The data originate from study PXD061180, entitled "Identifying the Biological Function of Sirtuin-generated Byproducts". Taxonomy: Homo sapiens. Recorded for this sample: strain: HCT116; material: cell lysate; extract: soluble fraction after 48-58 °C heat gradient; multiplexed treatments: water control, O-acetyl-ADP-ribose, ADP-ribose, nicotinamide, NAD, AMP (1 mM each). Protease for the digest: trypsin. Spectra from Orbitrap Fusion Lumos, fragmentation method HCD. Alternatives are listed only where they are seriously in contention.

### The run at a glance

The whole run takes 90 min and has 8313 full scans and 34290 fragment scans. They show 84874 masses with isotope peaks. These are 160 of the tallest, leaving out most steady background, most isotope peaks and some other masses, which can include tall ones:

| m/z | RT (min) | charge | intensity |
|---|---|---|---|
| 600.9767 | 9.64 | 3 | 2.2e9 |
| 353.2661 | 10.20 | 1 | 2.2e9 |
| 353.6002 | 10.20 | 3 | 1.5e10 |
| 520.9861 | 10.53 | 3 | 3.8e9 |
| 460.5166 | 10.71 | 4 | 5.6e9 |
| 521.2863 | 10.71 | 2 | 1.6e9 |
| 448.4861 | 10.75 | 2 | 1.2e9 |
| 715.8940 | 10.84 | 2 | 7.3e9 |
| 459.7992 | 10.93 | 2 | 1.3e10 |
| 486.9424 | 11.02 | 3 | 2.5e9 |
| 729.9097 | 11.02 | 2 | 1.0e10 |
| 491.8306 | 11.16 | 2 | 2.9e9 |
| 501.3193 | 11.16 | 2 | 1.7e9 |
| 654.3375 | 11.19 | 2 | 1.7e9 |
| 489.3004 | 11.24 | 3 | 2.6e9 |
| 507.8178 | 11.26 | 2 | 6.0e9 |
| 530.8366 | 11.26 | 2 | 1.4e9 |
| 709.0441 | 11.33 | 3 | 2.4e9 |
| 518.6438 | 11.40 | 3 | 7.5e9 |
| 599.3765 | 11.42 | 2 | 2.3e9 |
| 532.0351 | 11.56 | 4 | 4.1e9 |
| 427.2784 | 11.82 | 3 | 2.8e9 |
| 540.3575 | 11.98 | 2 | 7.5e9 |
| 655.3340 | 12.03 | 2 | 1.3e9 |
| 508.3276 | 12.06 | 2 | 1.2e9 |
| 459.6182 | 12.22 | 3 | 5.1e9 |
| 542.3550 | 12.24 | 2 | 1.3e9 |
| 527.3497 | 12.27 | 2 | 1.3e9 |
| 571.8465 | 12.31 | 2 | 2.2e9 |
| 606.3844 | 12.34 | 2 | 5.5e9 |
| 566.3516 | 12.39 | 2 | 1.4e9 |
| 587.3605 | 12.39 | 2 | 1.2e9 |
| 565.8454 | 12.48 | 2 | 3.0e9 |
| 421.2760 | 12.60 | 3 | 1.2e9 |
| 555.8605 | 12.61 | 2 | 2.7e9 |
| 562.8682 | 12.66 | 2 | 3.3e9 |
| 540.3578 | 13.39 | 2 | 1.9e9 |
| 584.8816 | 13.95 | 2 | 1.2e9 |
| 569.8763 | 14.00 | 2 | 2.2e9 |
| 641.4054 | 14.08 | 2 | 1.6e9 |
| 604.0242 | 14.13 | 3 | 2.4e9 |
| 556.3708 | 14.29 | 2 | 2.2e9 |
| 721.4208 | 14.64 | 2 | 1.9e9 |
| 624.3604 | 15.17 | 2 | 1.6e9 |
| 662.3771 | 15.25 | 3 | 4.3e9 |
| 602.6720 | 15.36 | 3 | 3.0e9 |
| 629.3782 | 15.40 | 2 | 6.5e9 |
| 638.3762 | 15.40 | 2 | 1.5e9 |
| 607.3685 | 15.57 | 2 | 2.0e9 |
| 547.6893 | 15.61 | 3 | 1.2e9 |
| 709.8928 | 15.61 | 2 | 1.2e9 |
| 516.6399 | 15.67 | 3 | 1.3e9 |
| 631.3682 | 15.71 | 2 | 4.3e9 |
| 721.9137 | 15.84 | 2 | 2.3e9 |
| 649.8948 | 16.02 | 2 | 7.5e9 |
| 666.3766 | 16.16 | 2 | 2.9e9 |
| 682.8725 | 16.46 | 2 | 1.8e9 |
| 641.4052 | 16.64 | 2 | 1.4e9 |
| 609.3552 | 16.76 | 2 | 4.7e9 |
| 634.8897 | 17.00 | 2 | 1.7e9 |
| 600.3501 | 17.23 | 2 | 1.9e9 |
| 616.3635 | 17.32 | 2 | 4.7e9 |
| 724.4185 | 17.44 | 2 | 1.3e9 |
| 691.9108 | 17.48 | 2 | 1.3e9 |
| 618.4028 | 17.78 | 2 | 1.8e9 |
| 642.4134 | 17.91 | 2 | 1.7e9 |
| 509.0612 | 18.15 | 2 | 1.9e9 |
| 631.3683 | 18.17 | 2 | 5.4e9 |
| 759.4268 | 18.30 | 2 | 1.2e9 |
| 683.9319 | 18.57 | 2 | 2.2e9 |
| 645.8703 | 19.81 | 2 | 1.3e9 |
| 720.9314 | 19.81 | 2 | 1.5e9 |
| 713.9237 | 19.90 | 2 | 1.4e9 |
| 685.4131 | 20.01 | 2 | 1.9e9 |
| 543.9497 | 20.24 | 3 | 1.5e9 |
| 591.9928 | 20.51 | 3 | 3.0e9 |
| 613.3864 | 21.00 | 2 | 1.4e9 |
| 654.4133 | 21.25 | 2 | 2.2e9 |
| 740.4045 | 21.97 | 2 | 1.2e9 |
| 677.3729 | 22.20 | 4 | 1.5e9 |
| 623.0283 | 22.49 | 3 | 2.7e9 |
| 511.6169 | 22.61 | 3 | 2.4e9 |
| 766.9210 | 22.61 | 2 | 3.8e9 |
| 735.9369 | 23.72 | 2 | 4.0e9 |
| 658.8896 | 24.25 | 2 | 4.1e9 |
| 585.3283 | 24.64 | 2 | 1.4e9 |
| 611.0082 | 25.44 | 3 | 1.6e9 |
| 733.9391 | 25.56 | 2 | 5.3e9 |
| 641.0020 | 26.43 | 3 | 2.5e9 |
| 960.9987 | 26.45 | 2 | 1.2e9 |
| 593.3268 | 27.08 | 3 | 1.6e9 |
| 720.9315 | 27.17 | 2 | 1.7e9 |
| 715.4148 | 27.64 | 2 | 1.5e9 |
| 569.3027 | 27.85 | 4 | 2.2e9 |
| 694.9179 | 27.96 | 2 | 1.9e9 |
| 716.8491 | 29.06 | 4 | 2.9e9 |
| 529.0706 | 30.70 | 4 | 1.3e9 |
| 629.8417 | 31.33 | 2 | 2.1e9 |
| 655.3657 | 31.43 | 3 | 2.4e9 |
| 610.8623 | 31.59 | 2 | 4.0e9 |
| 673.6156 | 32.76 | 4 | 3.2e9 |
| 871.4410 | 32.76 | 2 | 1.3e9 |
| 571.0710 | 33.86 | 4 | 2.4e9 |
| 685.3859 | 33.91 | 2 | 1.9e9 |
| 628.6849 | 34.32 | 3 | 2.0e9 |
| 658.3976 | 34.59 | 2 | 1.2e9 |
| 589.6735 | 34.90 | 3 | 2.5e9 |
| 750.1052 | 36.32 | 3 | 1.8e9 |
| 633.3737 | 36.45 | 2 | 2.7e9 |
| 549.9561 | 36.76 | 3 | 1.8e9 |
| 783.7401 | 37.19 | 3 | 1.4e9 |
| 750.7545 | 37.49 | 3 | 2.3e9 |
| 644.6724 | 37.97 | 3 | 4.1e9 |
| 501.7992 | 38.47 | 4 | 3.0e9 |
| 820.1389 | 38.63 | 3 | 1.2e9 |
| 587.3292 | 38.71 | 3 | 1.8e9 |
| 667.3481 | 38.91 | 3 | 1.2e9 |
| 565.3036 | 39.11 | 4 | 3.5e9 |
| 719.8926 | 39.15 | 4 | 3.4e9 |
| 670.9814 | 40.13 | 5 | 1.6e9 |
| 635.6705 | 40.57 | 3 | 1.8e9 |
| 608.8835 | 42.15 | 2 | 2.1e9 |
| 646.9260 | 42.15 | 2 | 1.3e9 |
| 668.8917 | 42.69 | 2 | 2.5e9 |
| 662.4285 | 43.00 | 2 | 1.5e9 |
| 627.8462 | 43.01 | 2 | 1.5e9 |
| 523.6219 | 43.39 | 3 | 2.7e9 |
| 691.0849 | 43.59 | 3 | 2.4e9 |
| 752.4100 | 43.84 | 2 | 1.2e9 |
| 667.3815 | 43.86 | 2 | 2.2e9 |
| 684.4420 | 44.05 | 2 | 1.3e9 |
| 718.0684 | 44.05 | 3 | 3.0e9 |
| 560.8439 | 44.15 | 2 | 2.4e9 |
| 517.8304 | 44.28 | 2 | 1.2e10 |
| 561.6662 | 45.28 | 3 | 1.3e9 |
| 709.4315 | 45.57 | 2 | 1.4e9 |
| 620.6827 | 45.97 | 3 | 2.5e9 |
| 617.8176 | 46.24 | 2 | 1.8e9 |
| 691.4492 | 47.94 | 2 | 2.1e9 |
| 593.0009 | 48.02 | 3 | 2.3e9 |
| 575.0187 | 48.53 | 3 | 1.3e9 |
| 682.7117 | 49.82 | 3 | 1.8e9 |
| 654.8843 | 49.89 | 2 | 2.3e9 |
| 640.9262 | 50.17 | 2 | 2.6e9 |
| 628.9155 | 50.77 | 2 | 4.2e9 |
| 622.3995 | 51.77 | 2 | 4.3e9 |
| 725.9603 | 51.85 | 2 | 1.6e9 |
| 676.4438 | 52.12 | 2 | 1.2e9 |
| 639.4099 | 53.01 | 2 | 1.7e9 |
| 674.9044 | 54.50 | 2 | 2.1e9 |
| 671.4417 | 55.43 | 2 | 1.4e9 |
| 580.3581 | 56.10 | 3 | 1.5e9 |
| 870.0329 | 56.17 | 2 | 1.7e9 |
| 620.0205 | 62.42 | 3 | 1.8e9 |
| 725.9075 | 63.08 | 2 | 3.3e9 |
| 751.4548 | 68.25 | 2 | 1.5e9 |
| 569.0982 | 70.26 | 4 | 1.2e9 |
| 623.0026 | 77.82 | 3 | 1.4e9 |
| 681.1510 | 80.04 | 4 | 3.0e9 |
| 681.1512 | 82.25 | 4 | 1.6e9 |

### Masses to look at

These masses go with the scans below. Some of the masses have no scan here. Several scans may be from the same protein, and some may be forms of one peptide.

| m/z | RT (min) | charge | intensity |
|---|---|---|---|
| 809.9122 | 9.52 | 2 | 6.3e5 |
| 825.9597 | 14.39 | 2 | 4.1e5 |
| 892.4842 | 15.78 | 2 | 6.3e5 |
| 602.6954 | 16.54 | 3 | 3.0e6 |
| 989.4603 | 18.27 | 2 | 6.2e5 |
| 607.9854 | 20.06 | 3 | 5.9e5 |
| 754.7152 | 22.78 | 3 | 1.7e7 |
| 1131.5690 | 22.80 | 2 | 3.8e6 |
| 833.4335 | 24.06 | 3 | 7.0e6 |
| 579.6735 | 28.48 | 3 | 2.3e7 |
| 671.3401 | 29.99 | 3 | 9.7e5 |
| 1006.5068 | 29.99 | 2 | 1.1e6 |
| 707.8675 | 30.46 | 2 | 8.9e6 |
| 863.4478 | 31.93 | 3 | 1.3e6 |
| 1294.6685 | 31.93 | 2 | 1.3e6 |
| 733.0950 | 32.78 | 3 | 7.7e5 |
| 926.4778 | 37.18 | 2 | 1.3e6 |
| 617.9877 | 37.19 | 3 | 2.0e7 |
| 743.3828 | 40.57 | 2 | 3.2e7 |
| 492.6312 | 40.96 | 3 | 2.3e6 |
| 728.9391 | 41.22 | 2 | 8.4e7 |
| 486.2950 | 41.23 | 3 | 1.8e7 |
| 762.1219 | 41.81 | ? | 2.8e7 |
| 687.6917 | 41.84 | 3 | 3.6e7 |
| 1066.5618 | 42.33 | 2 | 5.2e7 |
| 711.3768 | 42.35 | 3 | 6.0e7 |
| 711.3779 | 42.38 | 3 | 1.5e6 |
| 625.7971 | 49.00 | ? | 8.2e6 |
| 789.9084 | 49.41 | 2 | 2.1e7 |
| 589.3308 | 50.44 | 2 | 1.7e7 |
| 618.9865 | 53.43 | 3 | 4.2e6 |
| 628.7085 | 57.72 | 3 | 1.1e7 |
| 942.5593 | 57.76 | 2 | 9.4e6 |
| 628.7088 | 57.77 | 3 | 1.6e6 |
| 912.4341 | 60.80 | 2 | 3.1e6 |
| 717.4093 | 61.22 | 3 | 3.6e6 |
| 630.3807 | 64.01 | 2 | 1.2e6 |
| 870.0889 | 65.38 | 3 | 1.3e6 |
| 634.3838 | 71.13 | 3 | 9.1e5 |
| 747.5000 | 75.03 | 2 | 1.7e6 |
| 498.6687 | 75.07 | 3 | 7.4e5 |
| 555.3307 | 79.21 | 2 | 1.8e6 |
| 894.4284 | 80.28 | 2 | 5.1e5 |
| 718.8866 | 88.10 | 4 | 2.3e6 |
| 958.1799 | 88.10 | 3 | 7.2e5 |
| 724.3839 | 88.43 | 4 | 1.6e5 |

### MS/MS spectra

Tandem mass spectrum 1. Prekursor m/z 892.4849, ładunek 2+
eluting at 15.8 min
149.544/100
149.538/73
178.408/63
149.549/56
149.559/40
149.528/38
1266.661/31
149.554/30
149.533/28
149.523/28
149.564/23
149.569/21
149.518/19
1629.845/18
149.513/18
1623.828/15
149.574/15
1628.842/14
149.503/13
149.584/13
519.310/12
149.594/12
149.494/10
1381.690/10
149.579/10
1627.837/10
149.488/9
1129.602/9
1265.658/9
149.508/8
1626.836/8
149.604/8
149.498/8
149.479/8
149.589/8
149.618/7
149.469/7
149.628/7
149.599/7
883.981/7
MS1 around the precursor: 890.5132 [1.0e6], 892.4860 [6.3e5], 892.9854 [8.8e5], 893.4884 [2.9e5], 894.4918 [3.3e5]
Best hit: [+304.2071]-VDHGAEIITQSPGR - about even, 60%
From: Microtubule-associated protein 2 (MAP2, P11137), if the peptide is right
Fragment assignments: 519.310 b2; 1265.658 y12; 883.981 p-NH3++

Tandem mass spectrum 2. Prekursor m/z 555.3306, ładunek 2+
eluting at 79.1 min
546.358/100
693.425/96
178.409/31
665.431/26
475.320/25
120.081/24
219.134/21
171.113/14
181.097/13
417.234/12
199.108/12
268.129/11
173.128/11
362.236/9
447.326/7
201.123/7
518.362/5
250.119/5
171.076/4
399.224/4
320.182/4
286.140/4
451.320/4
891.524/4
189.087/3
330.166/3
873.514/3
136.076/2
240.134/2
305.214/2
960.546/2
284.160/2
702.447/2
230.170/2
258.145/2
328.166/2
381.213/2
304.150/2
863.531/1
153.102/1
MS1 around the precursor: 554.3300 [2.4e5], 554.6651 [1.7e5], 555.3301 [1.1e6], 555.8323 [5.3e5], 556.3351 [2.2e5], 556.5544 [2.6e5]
Best hit: [+304.2071]-GIAFPTSI - almost certain, 99%
From: Proliferation-associated protein 2G4 (PA2G4, Q9UQ80)
Fragment assignments: 546.358 b3; 693.425 b4; 665.431 a4; 475.320 b2; 120.081 immonium F; 219.134 y2; 171.113 int. PT-CO; 181.097 int. PT-H2O; 417.234 y4; 199.108 int. PT; 268.129 int. PTS-H2O; 362.236 b1; 447.326 a2; 201.123 y2-H2O; 518.362 a3; 171.076 int. TS-H2O; 399.224 y4-H2O; 320.182 y3; 286.140 int. PTS; 891.524 b6; 189.087 int. TS; 873.514 b6-H2O; 305.214 tag ion; 960.546 b7-H2O; 863.531 a6

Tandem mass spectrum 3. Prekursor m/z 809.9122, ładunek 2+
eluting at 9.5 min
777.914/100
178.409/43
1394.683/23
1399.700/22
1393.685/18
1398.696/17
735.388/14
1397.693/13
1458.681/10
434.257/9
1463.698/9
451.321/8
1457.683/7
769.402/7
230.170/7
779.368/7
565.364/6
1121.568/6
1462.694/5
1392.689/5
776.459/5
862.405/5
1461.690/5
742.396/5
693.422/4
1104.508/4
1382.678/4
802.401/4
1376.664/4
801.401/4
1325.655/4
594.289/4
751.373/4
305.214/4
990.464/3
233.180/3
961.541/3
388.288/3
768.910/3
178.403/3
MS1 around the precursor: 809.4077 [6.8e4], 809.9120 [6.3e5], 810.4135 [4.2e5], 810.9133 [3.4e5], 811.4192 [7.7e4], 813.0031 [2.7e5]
Best hit: [+304.2071]-EC[+57.0215]GQM[+15.9949]QNK[+304.2071] - highly likely, 90%
From: UBX domain-containing protein 7 (UBXN7, O94888)
Fragment assignments: 777.914 p-CH4SO++; 434.257 b1; 451.321 y1; 779.368 b4; 565.364 y2; 1121.568 y7-CH4SO; 776.459 y4-CH4SO; 862.405 b5-CH4SO; 693.422 y3; 1104.508 b7-CH4SO; 801.401 p-NH3++; 594.289 b2; 751.373 a4; 305.214 tag ion; 990.464 b6-CH4SO; 961.541 y6-CH4SO

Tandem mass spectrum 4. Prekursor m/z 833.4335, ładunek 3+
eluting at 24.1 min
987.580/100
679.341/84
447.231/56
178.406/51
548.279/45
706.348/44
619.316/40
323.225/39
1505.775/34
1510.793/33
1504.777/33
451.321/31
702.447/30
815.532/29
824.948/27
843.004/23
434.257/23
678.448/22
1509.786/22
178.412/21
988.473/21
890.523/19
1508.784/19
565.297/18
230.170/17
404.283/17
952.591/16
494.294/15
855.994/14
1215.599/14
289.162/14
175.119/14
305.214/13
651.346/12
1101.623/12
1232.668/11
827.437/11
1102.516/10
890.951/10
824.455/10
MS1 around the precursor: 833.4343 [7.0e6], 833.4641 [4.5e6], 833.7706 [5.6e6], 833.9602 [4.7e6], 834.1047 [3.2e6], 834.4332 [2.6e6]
Best hit: [+304.2071]-VQGLVPAGGSSSN[-17.0265]STREPPASGR - less likely, 35%
From: Isoform 3 of Pro-neuregulin-2, membrane-bound isoform (NRG2, O14511-3) (or a close relative), if the peptide is right
Fragment assignments: 1510.793 b14-H2O; 702.447 b4; 404.283 b1; 952.591 b7-NH3; 175.119 y1; 305.214 tag ion; 827.437 p-H2O+++

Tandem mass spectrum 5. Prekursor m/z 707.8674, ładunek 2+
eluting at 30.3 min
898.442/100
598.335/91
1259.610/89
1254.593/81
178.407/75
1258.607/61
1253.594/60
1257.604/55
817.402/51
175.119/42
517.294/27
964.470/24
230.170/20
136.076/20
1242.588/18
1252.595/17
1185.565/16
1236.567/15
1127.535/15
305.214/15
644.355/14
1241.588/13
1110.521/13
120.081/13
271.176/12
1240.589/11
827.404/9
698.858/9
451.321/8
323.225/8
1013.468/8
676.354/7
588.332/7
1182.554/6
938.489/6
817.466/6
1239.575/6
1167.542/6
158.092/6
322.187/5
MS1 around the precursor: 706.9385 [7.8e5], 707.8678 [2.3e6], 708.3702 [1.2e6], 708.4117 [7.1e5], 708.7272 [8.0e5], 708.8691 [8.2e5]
Best hit: [+304.2071]-PDAGGDFYLR - almost certain, 99%
From: Forkhead box protein K2 (FOXK2, Q01167)
Fragment assignments: 898.442 y8; 598.335 y4; 817.402 b6; 175.119 y1; 517.294 b2; 964.470 b7; 136.076 immonium Y; 1127.535 b8; 305.214 tag ion; 120.081 immonium F; 271.176 y2-NH3; 827.404 y7; 698.858 p-H2O++; 1013.468 y9; 588.332 b3; 158.092 y1-NH3

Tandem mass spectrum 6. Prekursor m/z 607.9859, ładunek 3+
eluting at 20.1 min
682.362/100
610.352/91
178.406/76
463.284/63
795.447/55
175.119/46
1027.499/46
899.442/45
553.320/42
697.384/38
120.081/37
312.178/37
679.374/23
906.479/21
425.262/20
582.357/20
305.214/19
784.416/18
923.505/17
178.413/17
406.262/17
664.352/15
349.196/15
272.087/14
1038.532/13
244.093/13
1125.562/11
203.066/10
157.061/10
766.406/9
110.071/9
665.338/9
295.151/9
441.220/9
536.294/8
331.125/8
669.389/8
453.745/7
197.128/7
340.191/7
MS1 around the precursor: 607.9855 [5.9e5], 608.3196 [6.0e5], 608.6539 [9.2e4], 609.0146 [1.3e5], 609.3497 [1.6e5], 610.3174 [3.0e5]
Best hit: [+304.2071]-TGFSSDQIEQLHR - almost certain, 99%
From: Calcineurin B homologous protein 3 (TESC, Q96BS2)
Fragment assignments: 682.362 y5; 610.352 b3; 463.284 b2; 795.447 y6; 175.119 y1; 1027.499 b7; 899.442 b6; 553.320 y4; 697.384 b4; 120.081 immonium F; 312.178 y2; 679.374 b4-H2O; 906.479 y7-NH3; 425.262 y3; 582.357 a3; 305.214 tag ion; 784.416 b5; 923.505 y7; 406.262 b1; 664.352 y5-H2O; 1038.532 y8; 244.093 int. DQ; 1125.562 y9; 203.066 int. SD; 766.406 b5-H2O; 110.071 immonium H; 665.338 y5-NH3; 295.151 y2-NH3; 536.294 y4-NH3; 331.125 int. SDQ; 669.389 a4; 453.745 y7-NH3++

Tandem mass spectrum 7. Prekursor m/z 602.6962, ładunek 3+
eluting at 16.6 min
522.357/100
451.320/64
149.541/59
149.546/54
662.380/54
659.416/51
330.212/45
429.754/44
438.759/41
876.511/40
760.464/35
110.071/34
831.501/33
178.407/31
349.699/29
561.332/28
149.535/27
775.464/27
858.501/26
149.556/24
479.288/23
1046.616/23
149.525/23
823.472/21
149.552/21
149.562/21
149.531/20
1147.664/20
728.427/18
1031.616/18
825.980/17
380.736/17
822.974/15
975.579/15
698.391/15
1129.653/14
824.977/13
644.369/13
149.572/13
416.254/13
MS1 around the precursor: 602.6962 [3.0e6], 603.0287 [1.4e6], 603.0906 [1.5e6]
Best hit: [+304.2071]-AGQTITVATHAK[+304.2071] - almost certain, 99%
From: Nuclear factor related to kappa-B-binding protein (NFRKB, Q6P4R8)
Fragment assignments: 522.357 y2; 451.320 y1; 662.380 b4; 659.416 y3; 330.212 y3++; 876.511 b6; 760.464 y4; 110.071 immonium H; 831.501 y5; 561.332 b3; 775.464 b5; 858.501 b6-H2O; 1046.616 b8; 1147.664 b9; 1031.616 y7; 380.736 y4++; 975.579 b7; 1129.653 b9-H2O; 644.369 b4-H2O; 416.254 y5++

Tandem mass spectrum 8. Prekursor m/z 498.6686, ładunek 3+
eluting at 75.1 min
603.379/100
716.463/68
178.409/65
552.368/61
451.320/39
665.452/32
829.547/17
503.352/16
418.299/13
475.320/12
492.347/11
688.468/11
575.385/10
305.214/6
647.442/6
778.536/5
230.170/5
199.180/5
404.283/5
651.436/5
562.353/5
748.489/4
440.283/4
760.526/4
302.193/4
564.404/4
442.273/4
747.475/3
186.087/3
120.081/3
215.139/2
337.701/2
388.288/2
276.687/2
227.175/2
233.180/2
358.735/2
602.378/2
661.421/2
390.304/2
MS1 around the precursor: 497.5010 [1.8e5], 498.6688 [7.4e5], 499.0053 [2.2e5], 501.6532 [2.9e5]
Best hit: [+304.2071]-IGQILLTK[+304.2071] - almost certain, 99%
From: Nuclear receptor coactivator 6 (NCOA6, Q14686)
Fragment assignments: 603.379 b3; 716.463 b4; 552.368 y2; 451.320 y1; 665.452 y3; 829.547 b5; 418.299 b1; 475.320 b2; 688.468 a4; 575.385 a3; 305.214 tag ion; 647.442 y3-H2O; 778.536 y4; 199.180 int. IL-CO; 760.526 y4-H2O; 186.087 int. GQ; 215.139 int. LT; 276.687 y2++; 227.175 int. IL; 390.304 a1

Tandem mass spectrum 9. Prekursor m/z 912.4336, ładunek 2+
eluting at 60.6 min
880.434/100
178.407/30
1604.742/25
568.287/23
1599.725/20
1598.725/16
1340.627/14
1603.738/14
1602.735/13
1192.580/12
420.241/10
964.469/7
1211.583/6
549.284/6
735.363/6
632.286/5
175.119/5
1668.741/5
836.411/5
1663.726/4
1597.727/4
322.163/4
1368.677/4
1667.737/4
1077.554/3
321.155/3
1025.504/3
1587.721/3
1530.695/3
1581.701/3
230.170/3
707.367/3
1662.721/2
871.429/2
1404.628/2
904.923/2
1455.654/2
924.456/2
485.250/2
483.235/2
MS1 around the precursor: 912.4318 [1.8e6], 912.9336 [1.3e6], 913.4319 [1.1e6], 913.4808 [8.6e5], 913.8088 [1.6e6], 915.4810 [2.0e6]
Best hit: [+304.2071]-DEWTQLDM[+15.9949]FYR - almost certain, 99%
From: L-aminoadipate-semialdehyde dehydrogenase-phosphopantetheinyl transferase (AASDHPPT, Q9NRN7)
Fragment assignments: 880.434 p-CH4SO++; 568.287 y4-CH4SO; 1340.627 y10-CH4SO; 1192.580 b7; 420.241 b1; 964.469 b5; 1211.583 y9-CH4SO; 549.284 b2; 735.363 b3; 632.286 y4; 175.119 y1; 836.411 b4; 1077.554 b6; 321.155 y2-NH3; 1025.504 y8-CH4SO; 707.367 a3; 1404.628 y10; 924.456 y7-CH4SO; 485.250 y3

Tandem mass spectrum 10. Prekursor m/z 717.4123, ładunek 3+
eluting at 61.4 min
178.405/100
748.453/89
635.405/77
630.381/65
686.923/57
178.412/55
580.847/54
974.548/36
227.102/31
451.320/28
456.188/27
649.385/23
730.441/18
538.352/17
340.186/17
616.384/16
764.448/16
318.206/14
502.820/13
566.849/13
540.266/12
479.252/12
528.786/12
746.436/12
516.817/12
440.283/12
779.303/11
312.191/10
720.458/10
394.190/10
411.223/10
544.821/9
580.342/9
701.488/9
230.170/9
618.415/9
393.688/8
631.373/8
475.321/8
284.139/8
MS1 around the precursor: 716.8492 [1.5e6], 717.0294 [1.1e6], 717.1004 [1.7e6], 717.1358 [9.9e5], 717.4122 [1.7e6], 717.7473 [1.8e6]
Best hit: [+304.2071]-GLSSVPEIAEVEPSK[+304.2071] - almost certain, 99%
From: Microtubule-associated protein 2 (MAP2, P11137)
Fragment assignments: 748.453 b5; 635.405 y3; 974.548 b7; 451.320 y1; 649.385 b4; 730.441 b5-H2O; 538.352 y2; 340.186 int. PEI; 764.448 y4; 318.206 y3++; 540.266 int. PEIAE; 746.436 y4-H2O; 720.458 a5; 411.223 int. PEIA; 631.373 b4-H2O; 475.321 b2

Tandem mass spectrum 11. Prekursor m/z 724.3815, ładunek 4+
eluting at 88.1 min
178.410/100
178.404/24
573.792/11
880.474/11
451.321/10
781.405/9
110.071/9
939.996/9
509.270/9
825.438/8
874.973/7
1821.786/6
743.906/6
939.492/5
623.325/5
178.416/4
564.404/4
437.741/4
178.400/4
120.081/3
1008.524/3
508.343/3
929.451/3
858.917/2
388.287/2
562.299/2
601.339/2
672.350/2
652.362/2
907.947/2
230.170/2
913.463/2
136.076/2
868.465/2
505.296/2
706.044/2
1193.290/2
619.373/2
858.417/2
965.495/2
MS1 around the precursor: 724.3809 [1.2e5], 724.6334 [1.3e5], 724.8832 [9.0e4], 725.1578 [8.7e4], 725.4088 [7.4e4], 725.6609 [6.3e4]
Best hit: [+304.2071]-AEFEVHEVYAVDVLVSSGEGK[+304.2071] plus a sodium ion in place of a proton (+21.982 Da), site not determined - highly likely, 90%
From: Proliferation-associated protein 2G4 (PA2G4, Q9UQ80)
Fragment assignments: 573.792 b7++; 880.474 b5; 451.321 y1; 781.405 b4; 110.071 immonium H; 939.996 y15++ isotope; 509.270 b6++; 825.438 y13++; 874.973 y14++; 743.906 y12++; 939.492 y15++; 623.325 b8++; 120.081 immonium F; 508.343 y2; 858.917 b12++ isotope; 672.350 y16+++; 652.362 b3; 907.947 b13++; 136.076 immonium Y; 868.465 y6; 505.296 b2; 619.373 y3-H2O; 858.417 b12++

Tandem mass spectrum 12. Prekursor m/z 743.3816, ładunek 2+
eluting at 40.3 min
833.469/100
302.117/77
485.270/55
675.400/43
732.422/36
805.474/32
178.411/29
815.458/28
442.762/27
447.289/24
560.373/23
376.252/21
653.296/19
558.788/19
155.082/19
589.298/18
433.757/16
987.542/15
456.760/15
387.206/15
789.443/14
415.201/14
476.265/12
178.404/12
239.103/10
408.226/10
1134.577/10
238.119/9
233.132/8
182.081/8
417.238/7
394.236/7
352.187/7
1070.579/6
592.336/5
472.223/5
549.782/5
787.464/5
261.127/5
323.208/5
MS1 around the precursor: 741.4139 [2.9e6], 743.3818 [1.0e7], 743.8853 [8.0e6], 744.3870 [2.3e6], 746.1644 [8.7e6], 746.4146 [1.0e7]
Best hit: [+304.2071]-AALDGTPGM[+15.9949]IGY - almost certain, 98%
From: Dihydropteridine reductase (QDPR, P09417)
Fragment assignments: 833.469 b6; 302.117 int. PGM[+15.9949]; 675.400 b4; 732.422 b5; 805.474 a6; 815.458 b6-H2O; 447.289 b2; 560.373 b3; 376.252 b1; 653.296 y6; 155.082 int. PG; 589.298 y6-CH4SO; 987.542 b8; 415.201 int. PGM[+15.9949]I; 239.103 y2; 1134.577 b9; 233.132 int. M[+15.9949]I-CO; 182.081 y1; 352.187 y3; 1070.579 b9-CH4SO; 472.223 int. PGM[+15.9949]IG; 261.127 int. M[+15.9949]I

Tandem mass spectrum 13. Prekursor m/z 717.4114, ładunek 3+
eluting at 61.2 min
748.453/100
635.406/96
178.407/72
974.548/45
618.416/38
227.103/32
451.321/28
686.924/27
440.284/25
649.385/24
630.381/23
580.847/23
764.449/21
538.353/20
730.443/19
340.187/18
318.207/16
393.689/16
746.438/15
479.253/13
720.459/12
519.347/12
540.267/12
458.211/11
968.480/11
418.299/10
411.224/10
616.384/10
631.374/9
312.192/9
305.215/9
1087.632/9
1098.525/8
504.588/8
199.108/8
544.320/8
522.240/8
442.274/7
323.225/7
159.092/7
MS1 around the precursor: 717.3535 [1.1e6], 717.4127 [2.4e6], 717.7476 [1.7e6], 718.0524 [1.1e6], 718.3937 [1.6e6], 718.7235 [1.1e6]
Same precursor as scan 10 and at about the same time. Recurring here: that scan's b4, b5, b7, y1, y2, y3, y3++ and y4.
Best hit: [+304.2071]-GLSSVPEIAEVEPSK[+304.2071] - almost certain, 98%
From: Microtubule-associated protein 2 (MAP2, P11137)
Fragment assignments: 748.453 b5; 635.406 y3; 974.548 b7; 227.103 int. PE; 451.321 y1; 649.385 b4; 764.449 y4; 538.353 y2; 730.443 b5-H2O; 340.187 int. PEI; 318.207 y3++; 746.438 y4-H2O; 720.459 a5; 540.267 int. PEIAE; 411.224 int. PEIA; 631.374 b4-H2O; 305.215 tag ion; 1087.632 b8; 199.108 int. PE-CO

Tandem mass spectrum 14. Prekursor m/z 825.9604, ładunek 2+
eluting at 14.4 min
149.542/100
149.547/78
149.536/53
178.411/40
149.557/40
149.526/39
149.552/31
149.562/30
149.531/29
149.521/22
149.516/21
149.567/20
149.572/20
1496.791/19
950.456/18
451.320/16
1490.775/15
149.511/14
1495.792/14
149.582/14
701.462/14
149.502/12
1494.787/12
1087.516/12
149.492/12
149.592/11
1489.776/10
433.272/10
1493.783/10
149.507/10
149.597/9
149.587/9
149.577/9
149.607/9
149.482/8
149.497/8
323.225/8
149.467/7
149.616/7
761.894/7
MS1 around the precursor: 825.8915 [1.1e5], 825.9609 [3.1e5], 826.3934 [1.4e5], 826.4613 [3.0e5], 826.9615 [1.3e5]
Best hit: [+304.2071]-QIC[+57.0215]EDHIK[+304.2071] - highly likely, 90%
From: Cullin-4B (CUL4B, Q13620)
Fragment assignments: 950.456 b5; 451.320 y1; 701.462 y3; 1087.516 b6; 433.272 b1

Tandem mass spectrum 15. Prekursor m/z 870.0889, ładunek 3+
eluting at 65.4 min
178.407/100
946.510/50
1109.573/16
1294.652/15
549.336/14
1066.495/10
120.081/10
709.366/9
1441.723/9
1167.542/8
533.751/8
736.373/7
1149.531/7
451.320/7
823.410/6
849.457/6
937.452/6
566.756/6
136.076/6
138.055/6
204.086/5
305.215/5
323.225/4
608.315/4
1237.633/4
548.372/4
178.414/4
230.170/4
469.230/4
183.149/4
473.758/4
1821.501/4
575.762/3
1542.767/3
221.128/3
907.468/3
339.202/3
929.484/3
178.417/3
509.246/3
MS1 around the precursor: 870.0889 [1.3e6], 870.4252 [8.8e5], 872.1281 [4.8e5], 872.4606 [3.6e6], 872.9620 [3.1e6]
Best hit: [+304.2071]-PFC[+57.0215]NNETFGQYPLQVNGYR - almost certain, 99%
From: Ubiquitin carboxyl-terminal hydrolase 28 (USP28, Q96RU2)
Fragment assignments: 946.510 y8; 1109.573 y9; 1294.652 y11; 549.336 b2; 1066.495 b6; 120.081 immonium F; 709.366 b3; 1441.723 y12; 1167.542 b7; 736.373 y6; 1149.531 b7-H2O; 823.410 b4; 849.457 y7; 937.452 b5; 136.076 immonium Y; 305.215 tag ion; 608.315 y5; 1237.633 y10; 473.758 y8++; 1542.767 y13; 339.202 int. PLQ; 929.484 y8-NH3; 509.246 y4

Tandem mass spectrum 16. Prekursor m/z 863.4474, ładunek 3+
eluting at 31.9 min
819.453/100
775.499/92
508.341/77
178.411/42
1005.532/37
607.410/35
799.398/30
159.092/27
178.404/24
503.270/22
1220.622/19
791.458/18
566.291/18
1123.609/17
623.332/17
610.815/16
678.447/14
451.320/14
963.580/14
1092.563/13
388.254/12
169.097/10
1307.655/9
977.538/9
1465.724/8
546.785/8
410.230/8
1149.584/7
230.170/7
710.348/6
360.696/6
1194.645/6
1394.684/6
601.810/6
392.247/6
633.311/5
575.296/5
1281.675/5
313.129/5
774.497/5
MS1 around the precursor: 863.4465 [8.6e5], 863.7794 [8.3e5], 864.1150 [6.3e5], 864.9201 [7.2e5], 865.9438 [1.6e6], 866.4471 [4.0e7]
Best hit: [+304.2071]-SSSGPVWSGASSAC[+57.0215]TSPAVGK[+304.2071] - almost certain, 99%
From: G2 and S phase-expressed protein 1 (GTSE1, Q9NYZ3)
Fragment assignments: 819.453 b6; 775.499 y5; 508.341 y2; 1005.532 b7; 607.410 y3; 159.092 immonium W; 1220.622 b10; 791.458 a6; 1123.609 y8; 623.332 b4; 678.447 y4; 451.320 y1; 963.580 y7; 1092.563 b8; 388.254 y5++; 169.097 int. PA; 1307.655 b11; 977.538 a7; 1465.724 b13; 1149.584 b9; 1194.645 y9; 1394.684 b12; 392.247 b1; 1281.675 y10

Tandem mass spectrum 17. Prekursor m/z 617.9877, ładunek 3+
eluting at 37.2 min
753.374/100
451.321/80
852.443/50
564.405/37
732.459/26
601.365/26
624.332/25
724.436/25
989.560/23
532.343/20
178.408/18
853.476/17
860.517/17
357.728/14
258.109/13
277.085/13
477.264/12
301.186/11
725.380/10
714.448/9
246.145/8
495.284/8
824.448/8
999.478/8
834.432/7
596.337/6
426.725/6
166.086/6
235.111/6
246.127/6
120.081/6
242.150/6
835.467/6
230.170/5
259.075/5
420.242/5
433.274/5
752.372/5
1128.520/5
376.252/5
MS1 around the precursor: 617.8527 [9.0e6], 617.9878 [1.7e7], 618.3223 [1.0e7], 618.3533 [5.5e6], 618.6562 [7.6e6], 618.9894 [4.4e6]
Best hit: [+304.2071]-DGFEVM[+15.9949]EC[+57.0215]IK[+304.2071] - almost certain, 99%
From: WD repeat-containing protein 70 (WDR70, Q9NW82)
Fragment assignments: 753.374 b4; 451.321 y1; 852.443 b5; 564.405 y2; 624.332 b3; 724.436 y3; 853.476 y4; 277.085 int. M[+15.9949]E; 477.264 b2; 725.380 a4; 824.448 a5; 999.478 b6; 834.432 b5-H2O; 596.337 a3; 120.081 immonium F; 835.467 y4-H2O; 259.075 int. M[+15.9949]E-H2O; 420.242 b1; 1128.520 b7

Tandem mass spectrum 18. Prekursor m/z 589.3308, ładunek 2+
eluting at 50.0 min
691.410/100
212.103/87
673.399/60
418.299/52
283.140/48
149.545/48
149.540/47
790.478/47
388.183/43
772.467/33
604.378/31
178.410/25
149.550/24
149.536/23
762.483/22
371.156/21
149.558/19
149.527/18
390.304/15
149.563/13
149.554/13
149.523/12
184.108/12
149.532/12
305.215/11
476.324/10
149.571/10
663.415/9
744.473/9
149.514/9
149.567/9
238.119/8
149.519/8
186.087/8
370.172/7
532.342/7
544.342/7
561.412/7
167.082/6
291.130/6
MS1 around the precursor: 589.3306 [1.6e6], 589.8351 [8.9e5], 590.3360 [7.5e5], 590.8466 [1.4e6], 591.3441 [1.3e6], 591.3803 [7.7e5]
Best hit: [+304.2071]-IWSVPNAS - almost certain, 98%
From: Pre-mRNA-processing factor 19 (PRPF19, Q9UMS4)
Fragment assignments: 691.410 b3; 212.103 int. PN; 673.399 b3-H2O; 418.299 b1; 283.140 int. PNA; 790.478 b4; 388.183 y4; 772.467 b4-H2O; 604.378 b2; 762.483 a4; 371.156 y4-NH3; 390.304 a1; 184.108 int. PN-CO; 305.215 tag ion; 663.415 a3; 186.087 int. NA; 370.172 y4-H2O; 291.130 y3

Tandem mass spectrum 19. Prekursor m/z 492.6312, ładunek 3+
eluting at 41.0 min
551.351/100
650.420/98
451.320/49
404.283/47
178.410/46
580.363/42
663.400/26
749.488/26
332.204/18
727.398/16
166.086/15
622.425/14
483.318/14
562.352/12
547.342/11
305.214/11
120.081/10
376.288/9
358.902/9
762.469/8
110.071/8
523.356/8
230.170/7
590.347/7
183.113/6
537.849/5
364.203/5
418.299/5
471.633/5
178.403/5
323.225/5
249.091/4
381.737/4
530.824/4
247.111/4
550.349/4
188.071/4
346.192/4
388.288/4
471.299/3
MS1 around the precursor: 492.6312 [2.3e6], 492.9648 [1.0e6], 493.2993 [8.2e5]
Best hit: [+304.2071]-VFVVM[+15.9949]EK[+304.2071] - almost certain, 99%
From: Serine/threonine-protein kinase D2 (PRKD2, Q9BZL6) (or a close relative)
Fragment assignments: 551.351 b2; 650.420 b3; 451.320 y1; 404.283 b1; 580.363 y2; 663.400 y3-CH4SO; 749.488 b4; 332.204 y3-CH4SO++; 727.398 y3; 622.425 a3; 562.352 y2-H2O; 305.214 tag ion; 120.081 immonium F; 376.288 a1; 762.469 y4-CH4SO; 523.356 a2; 364.203 y3++; 471.633 p-CH4SO+++ isotope; 247.111 int. VM[+15.9949]; 471.299 p-CH4SO+++

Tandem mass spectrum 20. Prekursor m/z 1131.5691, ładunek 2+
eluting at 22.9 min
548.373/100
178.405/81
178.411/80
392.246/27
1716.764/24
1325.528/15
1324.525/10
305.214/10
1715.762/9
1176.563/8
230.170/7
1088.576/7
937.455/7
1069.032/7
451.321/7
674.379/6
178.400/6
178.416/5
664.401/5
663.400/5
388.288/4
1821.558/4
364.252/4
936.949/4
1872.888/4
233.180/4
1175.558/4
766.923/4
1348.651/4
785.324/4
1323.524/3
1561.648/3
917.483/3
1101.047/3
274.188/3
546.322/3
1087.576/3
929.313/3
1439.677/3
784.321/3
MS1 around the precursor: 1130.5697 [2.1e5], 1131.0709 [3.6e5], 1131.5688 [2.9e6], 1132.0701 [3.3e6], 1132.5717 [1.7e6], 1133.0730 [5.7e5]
Best hit: [+304.2071]-SPGGAGGGASGDGGFYDPK[+304.2071] - highly likely, 90%
From: Isoform Alpha of Nectin-2 (NECTIN2, Q92692-2)
Fragment assignments: 548.373 y2; 392.246 b1; 305.214 tag ion; 451.321 y1; 674.379 b5; 663.400 y3; 364.252 a1; 1175.558 b12; 546.322 b3; 1087.576 y7

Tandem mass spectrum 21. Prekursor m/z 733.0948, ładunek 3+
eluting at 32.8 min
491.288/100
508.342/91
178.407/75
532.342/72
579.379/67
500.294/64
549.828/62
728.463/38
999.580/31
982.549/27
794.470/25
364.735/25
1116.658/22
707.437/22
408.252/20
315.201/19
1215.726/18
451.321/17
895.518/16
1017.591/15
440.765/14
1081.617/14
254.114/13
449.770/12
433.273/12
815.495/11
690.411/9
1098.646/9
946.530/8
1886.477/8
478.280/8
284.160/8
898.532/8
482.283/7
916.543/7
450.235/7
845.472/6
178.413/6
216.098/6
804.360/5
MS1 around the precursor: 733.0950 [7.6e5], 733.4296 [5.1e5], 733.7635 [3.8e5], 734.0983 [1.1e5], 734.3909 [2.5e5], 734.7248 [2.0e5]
Best hit: [+304.2071]-QVPVSTTVVSTSQAGK[+304.2071] - almost certain, 99%
From: Nuclear factor related to kappa-B-binding protein (NFRKB, Q6P4R8)
Fragment assignments: 508.342 y2; 532.342 b2; 579.379 y3; 728.463 b4; 999.580 b7-H2O; 982.549 y7; 794.470 y5; 1116.658 b8; 707.437 y4; 1215.726 b9; 451.321 y1; 895.518 y6; 1017.591 b7; 1081.617 y8; 433.273 b1; 815.495 b5; 690.411 y4-NH3; 1098.646 b8-H2O; 284.160 int. PVS; 898.532 b6-H2O; 916.543 b6; 216.098 int. SQ

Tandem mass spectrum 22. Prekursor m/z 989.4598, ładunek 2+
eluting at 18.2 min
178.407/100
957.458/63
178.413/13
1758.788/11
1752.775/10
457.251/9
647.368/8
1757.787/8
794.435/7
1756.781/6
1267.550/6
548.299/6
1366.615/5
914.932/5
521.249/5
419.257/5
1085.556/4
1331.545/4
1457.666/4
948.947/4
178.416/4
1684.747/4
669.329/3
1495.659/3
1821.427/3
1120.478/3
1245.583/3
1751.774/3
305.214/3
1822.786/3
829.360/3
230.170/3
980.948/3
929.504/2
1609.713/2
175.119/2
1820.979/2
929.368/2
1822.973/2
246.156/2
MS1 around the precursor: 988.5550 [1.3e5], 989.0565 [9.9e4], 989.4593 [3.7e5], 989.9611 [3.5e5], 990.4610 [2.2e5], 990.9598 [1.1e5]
Best hit: [+304.2071]-NEVFYQC[+57.0215]PDQM[+15.9949]AR - almost certain, 99%
From: F-box only protein 3 (FBXO3, Q9UK99)
Fragment assignments: 957.458 p-CH4SO++; 457.251 y4-CH4SO; 647.368 b3; 794.435 b4; 1267.550 y10-CH4SO; 548.299 b2; 1366.615 y11-CH4SO; 521.249 y4; 419.257 b1; 1085.556 b6; 1331.545 y10; 1457.666 b9; 669.329 y6-CH4SO; 1495.659 y12-CH4SO; 1120.478 y9-CH4SO; 1245.583 b7; 305.214 tag ion; 829.360 y7-CH4SO; 980.948 p-NH3++; 175.119 y1; 246.156 y2

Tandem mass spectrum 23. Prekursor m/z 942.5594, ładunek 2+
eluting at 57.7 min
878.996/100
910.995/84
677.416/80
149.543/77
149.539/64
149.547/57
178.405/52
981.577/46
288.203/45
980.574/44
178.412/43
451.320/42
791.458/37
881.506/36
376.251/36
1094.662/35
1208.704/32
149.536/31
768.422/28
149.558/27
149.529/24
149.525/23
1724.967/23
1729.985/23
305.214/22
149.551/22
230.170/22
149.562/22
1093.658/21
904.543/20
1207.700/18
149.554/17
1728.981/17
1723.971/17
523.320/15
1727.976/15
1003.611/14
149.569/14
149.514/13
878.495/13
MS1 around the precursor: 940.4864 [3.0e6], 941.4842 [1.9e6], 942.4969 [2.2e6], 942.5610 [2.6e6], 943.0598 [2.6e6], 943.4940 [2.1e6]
Best hit: [+304.2071]-AFGSTIVINPEK[+304.2071] - almost certain, 99%
From: Cullin-4B (CUL4B, Q13620)
Fragment assignments: 677.416 y3; 981.577 b7 isotope; 980.574 b7; 451.320 y1; 791.458 y4; 881.506 b6; 376.251 b1; 768.422 b5; 305.214 tag ion; 1093.658 b8; 904.543 y5; 1207.700 b9; 523.320 b2; 1003.611 y6

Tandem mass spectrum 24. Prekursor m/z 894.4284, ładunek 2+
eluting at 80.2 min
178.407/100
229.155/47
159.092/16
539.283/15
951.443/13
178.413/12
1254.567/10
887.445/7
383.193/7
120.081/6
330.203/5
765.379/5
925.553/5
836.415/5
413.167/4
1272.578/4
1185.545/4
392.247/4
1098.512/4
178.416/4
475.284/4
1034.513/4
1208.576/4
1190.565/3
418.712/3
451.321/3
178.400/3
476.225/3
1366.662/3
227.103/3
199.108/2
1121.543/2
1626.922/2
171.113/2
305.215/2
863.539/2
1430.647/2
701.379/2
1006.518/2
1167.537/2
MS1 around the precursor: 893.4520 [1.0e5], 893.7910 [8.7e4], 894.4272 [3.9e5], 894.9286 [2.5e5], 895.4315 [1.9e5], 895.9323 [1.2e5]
Best hit: [+304.2071]-SM[+15.9949]PEADFSSWTPL - almost certain, 99%
From: Dihydropteridine reductase (QDPR, P09417)
Fragment assignments: 229.155 y2; 159.092 immonium W; 539.283 b2; 951.443 b6; 1254.567 b9-H2O; 887.445 b6-CH4SO; 120.081 immonium F; 330.203 y3; 765.379 b4; 836.415 b5; 413.167 int. PEAD; 1272.578 b9; 1185.545 b8; 392.247 b1; 1098.512 b7; 475.284 b2-CH4SO; 1034.513 b7-CH4SO; 1208.576 b9-CH4SO; 227.103 int. PE; 199.108 int. TP; 1121.543 b8-CH4SO; 171.113 int. TP-CO; 305.215 tag ion; 701.379 b4-CH4SO; 1167.537 b8-H2O

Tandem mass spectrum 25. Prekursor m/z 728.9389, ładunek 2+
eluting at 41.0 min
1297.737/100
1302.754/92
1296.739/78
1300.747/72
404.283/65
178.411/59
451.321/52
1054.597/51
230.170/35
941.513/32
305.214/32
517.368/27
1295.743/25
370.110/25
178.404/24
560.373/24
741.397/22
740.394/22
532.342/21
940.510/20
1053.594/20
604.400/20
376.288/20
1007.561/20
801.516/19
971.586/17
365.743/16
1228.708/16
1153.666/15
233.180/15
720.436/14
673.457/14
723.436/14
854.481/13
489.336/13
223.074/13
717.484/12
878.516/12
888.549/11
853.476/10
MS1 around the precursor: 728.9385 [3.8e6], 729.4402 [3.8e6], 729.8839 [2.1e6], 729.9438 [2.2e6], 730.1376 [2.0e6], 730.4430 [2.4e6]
Best hit: [+304.2071]-VLSLC[+57.0215]EK[+304.2071] - almost certain, 98%
From: Proliferation-associated protein 2G4 (PA2G4, Q9UQ80)
Fragment assignments: 404.283 b1; 451.321 y1; 305.214 tag ion; 517.368 b2; 740.394 y3; 940.510 y5; 1053.594 y6; 604.400 b3; 376.288 a1; 717.484 b4; 853.476 y4

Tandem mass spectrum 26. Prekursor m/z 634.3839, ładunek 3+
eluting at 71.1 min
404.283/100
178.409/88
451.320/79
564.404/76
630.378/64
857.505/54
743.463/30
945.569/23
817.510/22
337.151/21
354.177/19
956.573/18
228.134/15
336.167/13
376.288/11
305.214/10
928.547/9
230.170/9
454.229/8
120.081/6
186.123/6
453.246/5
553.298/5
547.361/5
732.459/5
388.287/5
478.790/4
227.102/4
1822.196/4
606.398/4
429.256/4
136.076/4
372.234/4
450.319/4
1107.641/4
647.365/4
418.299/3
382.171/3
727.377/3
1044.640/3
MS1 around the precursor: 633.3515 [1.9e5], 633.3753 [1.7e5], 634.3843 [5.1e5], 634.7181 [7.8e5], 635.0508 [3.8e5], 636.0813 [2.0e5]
Best hit: [+304.2071]-VPELNVQN[-17.0265]GVLK[+304.2071] - more likely than not, 65%
From: Splicing factor 3B subunit 1 (SF3B1, O75533), if the peptide is right
Fragment assignments: 404.283 b1; 451.320 y1; 564.404 y2; 630.378 b3; 857.505 b5; 743.463 b4; 945.569 y6; 817.510 y5; 956.573 b6; 228.134 int. LN; 376.288 a1; 305.214 tag ion; 928.547 y6-NH3; 454.229 int. PELN; 553.298 int. PELNV; 227.102 int. PE; 382.171 int. VQN[-17.0265]G; 1044.640 y7

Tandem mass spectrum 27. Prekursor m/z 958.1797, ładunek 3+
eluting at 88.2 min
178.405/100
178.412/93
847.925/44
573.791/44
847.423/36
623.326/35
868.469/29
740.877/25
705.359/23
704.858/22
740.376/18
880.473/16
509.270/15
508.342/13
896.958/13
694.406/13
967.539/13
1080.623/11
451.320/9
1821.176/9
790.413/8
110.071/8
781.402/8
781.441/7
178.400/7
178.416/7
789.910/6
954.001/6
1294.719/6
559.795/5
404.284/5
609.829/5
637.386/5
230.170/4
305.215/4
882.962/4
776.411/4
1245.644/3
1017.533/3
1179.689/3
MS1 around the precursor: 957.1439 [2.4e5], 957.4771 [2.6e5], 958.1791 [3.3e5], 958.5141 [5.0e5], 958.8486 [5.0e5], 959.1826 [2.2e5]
Against scan 11, the neutral mass is about 21.98 Da lighter. Shared peaks include that scan's b4, b5, b6++, b7++, b8++, y1, y2 and y6. Shifted by that mass, divided by the ion's charge: scan 11's b12++ to 847.423, b13++ to 896.958.
Best hit: [+304.2071]-AEFEVHEVYAVDVLVSSGEGK[+304.2071] - almost certain, 99%
From: Proliferation-associated protein 2G4 (PA2G4, Q9UQ80)
Fragment assignments: 847.925 b12++ isotope; 573.791 b7++; 847.423 b12++; 623.326 b8++; 868.469 y6; 740.877 b10++ isotope; 705.359 b9++ isotope; 704.858 b9++; 740.376 b10++; 880.473 b5; 509.270 b6++; 508.342 y2; 896.958 b13++; 694.406 y4; 967.539 y7; 1080.623 y8; 451.320 y1; 790.413 b11++ isotope; 110.071 immonium H; 781.402 b4; 781.441 y5; 789.910 b11++; 1294.719 y10; 637.386 y3; 305.215 tag ion; 1245.644 b8; 1017.533 b6; 1179.689 y9

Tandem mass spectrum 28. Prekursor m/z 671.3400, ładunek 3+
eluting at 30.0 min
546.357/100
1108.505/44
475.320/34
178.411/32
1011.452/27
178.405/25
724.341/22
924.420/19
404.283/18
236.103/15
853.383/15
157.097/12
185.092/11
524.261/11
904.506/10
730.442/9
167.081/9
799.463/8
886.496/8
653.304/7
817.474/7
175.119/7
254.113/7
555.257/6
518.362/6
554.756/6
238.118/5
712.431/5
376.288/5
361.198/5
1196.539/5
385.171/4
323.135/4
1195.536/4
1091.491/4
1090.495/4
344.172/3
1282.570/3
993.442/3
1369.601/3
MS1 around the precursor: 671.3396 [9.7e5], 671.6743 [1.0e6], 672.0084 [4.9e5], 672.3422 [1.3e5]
Best hit: [+304.2071]-VAAPSSSPSAEAEYWR - almost certain, 99%
From: Brefeldin A-inhibited guanine nucleotide-exchange protein 3 (ARFGEF3, Q5TH69)
Fragment assignments: 546.357 b3; 1108.505 y9; 475.320 b2; 1011.452 y8; 724.341 y5; 924.420 y7; 404.283 b1; 853.383 y6; 157.097 int. PS-CO; 185.092 int. PS; 524.261 y3; 904.506 b7; 730.442 b5; 167.081 int. PS-H2O; 799.463 b6-H2O; 886.496 b7-H2O; 653.304 y4; 817.474 b6; 175.119 y1; 555.257 y9++ isotope; 518.362 a3; 554.756 y9++; 712.431 b5-H2O; 376.288 a1; 361.198 y2; 1196.539 y10 isotope; 385.171 int. PSAE; 1195.536 y10; 1091.491 y9-H2O isotope; 1090.495 y9-H2O; 344.172 y2-NH3; 1282.570 y11; 993.442 y8-H2O; 1369.601 y12

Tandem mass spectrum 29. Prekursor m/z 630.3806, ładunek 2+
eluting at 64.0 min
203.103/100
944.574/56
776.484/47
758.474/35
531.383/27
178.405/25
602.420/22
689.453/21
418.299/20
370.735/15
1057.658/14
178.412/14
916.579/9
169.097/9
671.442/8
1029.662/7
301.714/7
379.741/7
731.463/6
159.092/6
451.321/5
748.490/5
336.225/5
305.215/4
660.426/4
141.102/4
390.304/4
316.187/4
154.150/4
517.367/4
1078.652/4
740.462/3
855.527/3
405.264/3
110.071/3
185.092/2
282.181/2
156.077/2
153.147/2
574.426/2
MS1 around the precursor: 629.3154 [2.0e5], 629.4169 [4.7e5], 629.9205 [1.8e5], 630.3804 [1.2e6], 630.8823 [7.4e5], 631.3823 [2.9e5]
Best hit: [+304.2071]-LLASSPALPS - almost certain, 99%
From: G2 and S phase-expressed protein 1 (GTSE1, Q9NYZ3)
Fragment assignments: 203.103 y2; 944.574 b7; 776.484 b5; 758.474 b5-H2O; 531.383 b2; 602.420 b3; 689.453 b4; 418.299 b1; 1057.658 b8; 916.579 a7; 169.097 int. PA; 671.442 b4-H2O; 1029.662 a8; 748.490 a5; 305.215 tag ion; 141.102 int. PA-CO; 390.304 a1; 316.187 y3; 855.527 b6-H2O; 185.092 y2-H2O; 282.181 int. PAL; 574.426 a3

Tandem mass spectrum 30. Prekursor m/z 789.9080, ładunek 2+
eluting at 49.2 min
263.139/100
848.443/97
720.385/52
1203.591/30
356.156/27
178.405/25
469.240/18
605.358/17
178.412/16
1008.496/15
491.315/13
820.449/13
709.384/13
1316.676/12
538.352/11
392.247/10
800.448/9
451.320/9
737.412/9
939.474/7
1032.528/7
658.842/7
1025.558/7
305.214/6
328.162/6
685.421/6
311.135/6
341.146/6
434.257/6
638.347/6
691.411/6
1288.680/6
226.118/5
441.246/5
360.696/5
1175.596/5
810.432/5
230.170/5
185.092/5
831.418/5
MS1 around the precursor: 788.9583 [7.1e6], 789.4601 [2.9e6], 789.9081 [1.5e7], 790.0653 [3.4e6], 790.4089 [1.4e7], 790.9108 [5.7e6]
Best hit: [+304.2071]-SVNDQPSGNLPF - almost certain, 99%
From: Splicing factor 3B subunit 1 (SF3B1, O75533)
Fragment assignments: 263.139 y2; 848.443 b5; 720.385 b4; 1203.591 b9; 356.156 int. PSGN; 469.240 int. PSGNL; 605.358 b3; 491.315 b2; 820.449 a5; 1316.676 b10; 392.247 b1; 1032.528 b7; 305.214 tag ion; 341.146 int. DQP; 1288.680 a10; 226.118 int. QP; 1175.596 a9; 185.092 int. PS; 831.418 b5-NH3

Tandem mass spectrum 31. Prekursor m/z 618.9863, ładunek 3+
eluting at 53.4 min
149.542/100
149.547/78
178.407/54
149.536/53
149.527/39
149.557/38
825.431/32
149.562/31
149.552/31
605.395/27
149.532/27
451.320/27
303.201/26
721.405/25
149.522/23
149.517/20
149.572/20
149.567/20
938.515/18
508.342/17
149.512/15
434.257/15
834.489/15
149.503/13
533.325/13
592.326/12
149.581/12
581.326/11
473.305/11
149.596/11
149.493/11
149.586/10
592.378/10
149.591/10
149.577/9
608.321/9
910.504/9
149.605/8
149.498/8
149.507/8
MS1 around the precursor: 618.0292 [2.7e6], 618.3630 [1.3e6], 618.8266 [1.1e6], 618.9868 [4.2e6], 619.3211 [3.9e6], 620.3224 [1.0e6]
Best hit: unidentified

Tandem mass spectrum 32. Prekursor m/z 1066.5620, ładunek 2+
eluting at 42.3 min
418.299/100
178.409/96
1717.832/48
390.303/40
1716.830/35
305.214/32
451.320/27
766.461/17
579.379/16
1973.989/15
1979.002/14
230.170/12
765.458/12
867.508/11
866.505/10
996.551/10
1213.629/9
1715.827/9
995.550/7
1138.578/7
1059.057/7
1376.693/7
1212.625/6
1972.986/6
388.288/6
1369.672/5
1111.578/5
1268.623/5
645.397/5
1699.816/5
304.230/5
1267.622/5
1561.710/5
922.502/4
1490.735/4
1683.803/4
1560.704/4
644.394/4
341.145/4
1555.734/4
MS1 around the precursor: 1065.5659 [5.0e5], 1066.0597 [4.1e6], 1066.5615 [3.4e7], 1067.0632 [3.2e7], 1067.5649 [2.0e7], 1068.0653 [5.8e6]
Best hit: [+304.2071]-LPENYTDETWQK[+304.2071] - almost certain, 99%
From: Cullin-4B (CUL4B, Q13620)
Fragment assignments: 418.299 b1; 390.303 a1; 305.214 tag ion; 451.320 y1; 579.379 y2; 765.458 y3; 867.508 y4 isotope; 866.505 y4; 995.550 y5; 644.394 b3; 341.145 int. PEN

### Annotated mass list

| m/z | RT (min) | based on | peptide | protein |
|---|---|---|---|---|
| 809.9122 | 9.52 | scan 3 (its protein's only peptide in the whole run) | [+304.2071]-EC[+57.0215]GQM[+15.9949]QNK[+304.2071] | UBXN7 (rests on one peptide) |
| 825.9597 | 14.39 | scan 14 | [+304.2071]-QIC[+57.0215]EDHIK[+304.2071] | CUL4B |
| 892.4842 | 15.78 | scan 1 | [+304.2071]-VDHGAEIITQSPGR (uncertain) | MAP2, if the peptide is right |
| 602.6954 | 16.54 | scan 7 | [+304.2071]-AGQTITVATHAK[+304.2071] | NFRKB |
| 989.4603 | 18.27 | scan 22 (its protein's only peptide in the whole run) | [+304.2071]-NEVFYQC[+57.0215]PDQM[+15.9949]AR | FBXO3 (rests on one peptide) |
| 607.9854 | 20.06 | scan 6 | [+304.2071]-TGFSSDQIEQLHR | TESC |
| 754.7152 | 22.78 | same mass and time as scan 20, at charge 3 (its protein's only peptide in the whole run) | [+304.2071]-SPGGAGGGASGDGGFYDPK[+304.2071] | NECTIN2 (rests on one peptide) |
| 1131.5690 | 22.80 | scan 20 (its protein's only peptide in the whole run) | [+304.2071]-SPGGAGGGASGDGGFYDPK[+304.2071] | NECTIN2 (rests on one peptide) |
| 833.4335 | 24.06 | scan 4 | [+304.2071]-VQGLVPAGGSSSN[-17.0265]STREPPASGR (only a guess) | NRG2 (or a close relative), if the peptide is right |
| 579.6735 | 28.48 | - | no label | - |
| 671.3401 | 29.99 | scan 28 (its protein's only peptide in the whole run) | [+304.2071]-VAAPSSSPSAEAEYWR | ARFGEF3 (rests on one peptide) |
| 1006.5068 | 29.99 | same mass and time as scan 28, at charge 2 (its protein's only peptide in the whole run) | [+304.2071]-VAAPSSSPSAEAEYWR | ARFGEF3 (rests on one peptide) |
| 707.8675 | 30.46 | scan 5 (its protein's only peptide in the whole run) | [+304.2071]-PDAGGDFYLR | FOXK2 (rests on one peptide) |
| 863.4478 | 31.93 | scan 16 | [+304.2071]-SSSGPVWSGASSAC[+57.0215]TSPAVGK[+304.2071] | GTSE1 |
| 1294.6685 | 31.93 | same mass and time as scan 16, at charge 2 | [+304.2071]-SSSGPVWSGASSAC[+57.0215]TSPAVGK[+304.2071] | GTSE1 |
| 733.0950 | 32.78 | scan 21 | [+304.2071]-QVPVSTTVVSTSQAGK[+304.2071] | NFRKB |
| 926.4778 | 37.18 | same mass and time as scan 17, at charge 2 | [+304.2071]-DGFEVM[+15.9949]EC[+57.0215]IK[+304.2071] | WDR70 |
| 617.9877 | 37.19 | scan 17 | [+304.2071]-DGFEVM[+15.9949]EC[+57.0215]IK[+304.2071] | WDR70 |
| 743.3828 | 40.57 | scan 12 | [+304.2071]-AALDGTPGM[+15.9949]IGY | QDPR |
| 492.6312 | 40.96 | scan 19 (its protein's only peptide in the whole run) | [+304.2071]-VFVVM[+15.9949]EK[+304.2071] | PRKD2 (or a close relative) (rests on one peptide) |
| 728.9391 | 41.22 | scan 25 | [+304.2071]-VLSLC[+57.0215]EK[+304.2071] | PA2G4 |
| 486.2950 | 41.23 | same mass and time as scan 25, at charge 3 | [+304.2071]-VLSLC[+57.0215]EK[+304.2071] | PA2G4 |
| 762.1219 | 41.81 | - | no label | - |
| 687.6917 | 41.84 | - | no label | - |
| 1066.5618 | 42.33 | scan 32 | [+304.2071]-LPENYTDETWQK[+304.2071] | CUL4B |
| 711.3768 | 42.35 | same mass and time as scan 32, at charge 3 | [+304.2071]-LPENYTDETWQK[+304.2071] | CUL4B |
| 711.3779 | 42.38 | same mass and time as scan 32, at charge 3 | [+304.2071]-LPENYTDETWQK[+304.2071] | CUL4B |
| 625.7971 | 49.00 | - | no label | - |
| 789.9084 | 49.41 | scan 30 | [+304.2071]-SVNDQPSGNLPF | SF3B1 |
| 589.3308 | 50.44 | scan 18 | [+304.2071]-IWSVPNAS | PRPF19 |
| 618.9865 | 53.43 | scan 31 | no label | - |
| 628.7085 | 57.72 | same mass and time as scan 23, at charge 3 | [+304.2071]-AFGSTIVINPEK[+304.2071] | CUL4B |
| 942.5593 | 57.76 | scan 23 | [+304.2071]-AFGSTIVINPEK[+304.2071] | CUL4B |
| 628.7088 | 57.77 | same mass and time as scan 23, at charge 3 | [+304.2071]-AFGSTIVINPEK[+304.2071] | CUL4B |
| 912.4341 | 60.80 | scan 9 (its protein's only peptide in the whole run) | [+304.2071]-DEWTQLDM[+15.9949]FYR | AASDHPPT (rests on one peptide) |
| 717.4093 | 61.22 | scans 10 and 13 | [+304.2071]-GLSSVPEIAEVEPSK[+304.2071] | MAP2 |
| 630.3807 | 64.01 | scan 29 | [+304.2071]-LLASSPALPS | GTSE1 |
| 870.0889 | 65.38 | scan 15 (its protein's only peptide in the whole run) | [+304.2071]-PFC[+57.0215]NNETFGQYPLQVNGYR | USP28 (rests on one peptide) |
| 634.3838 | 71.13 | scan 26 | [+304.2071]-VPELNVQN[-17.0265]GVLK[+304.2071] (uncertain) | SF3B1, if the peptide is right |
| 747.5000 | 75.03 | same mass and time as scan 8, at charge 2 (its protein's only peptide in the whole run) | [+304.2071]-IGQILLTK[+304.2071] | NCOA6 (rests on one peptide) |
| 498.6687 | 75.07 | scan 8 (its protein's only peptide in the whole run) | [+304.2071]-IGQILLTK[+304.2071] | NCOA6 (rests on one peptide) |
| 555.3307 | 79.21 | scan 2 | [+304.2071]-GIAFPTSI | PA2G4 |
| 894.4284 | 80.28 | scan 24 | [+304.2071]-SM[+15.9949]PEADFSSWTPL | QDPR |
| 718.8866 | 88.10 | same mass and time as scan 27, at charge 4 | [+304.2071]-AEFEVHEVYAVDVLVSSGEGK[+304.2071] | PA2G4 |
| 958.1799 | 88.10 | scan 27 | [+304.2071]-AEFEVHEVYAVDVLVSSGEGK[+304.2071] | PA2G4 |
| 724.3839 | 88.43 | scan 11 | [+304.2071]-AEFEVHEVYAVDVLVSSGEGK[+304.2071] with a sodium ion in place of a proton (+21.982 Da) (unlocalised) | PA2G4 |

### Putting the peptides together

- Scans 2, 11, 25 and 27: 3 peptides of Proliferation-associated protein 2G4 (PA2G4, Q9UQ80). These scans cover residues 45-51, 73-80 and 216-236 of its 394 residues.
- Scans 7 and 21: 2 peptides of Nuclear factor related to kappa-B-binding protein (NFRKB, Q6P4R8). These scans cover residues 1101-1112 and 1164-1179 of its 1299 residues.
- Scans 12 and 24: 2 peptides of Dihydropteridine reductase (QDPR, P09417). These scans cover residues 139-150 and 193-205 of its 244 residues.
- Scans 14, 23 and 32: 3 peptides of Cullin-4B (CUL4B, Q13620). These scans cover residues 208-219, 262-269 and 500-511 of its 913 residues.
- Scans 16 and 29: 2 peptides of G2 and S phase-expressed protein 1 (GTSE1, Q9NYZ3). These scans cover residues 183-192 and 330-350 of its 739 residues.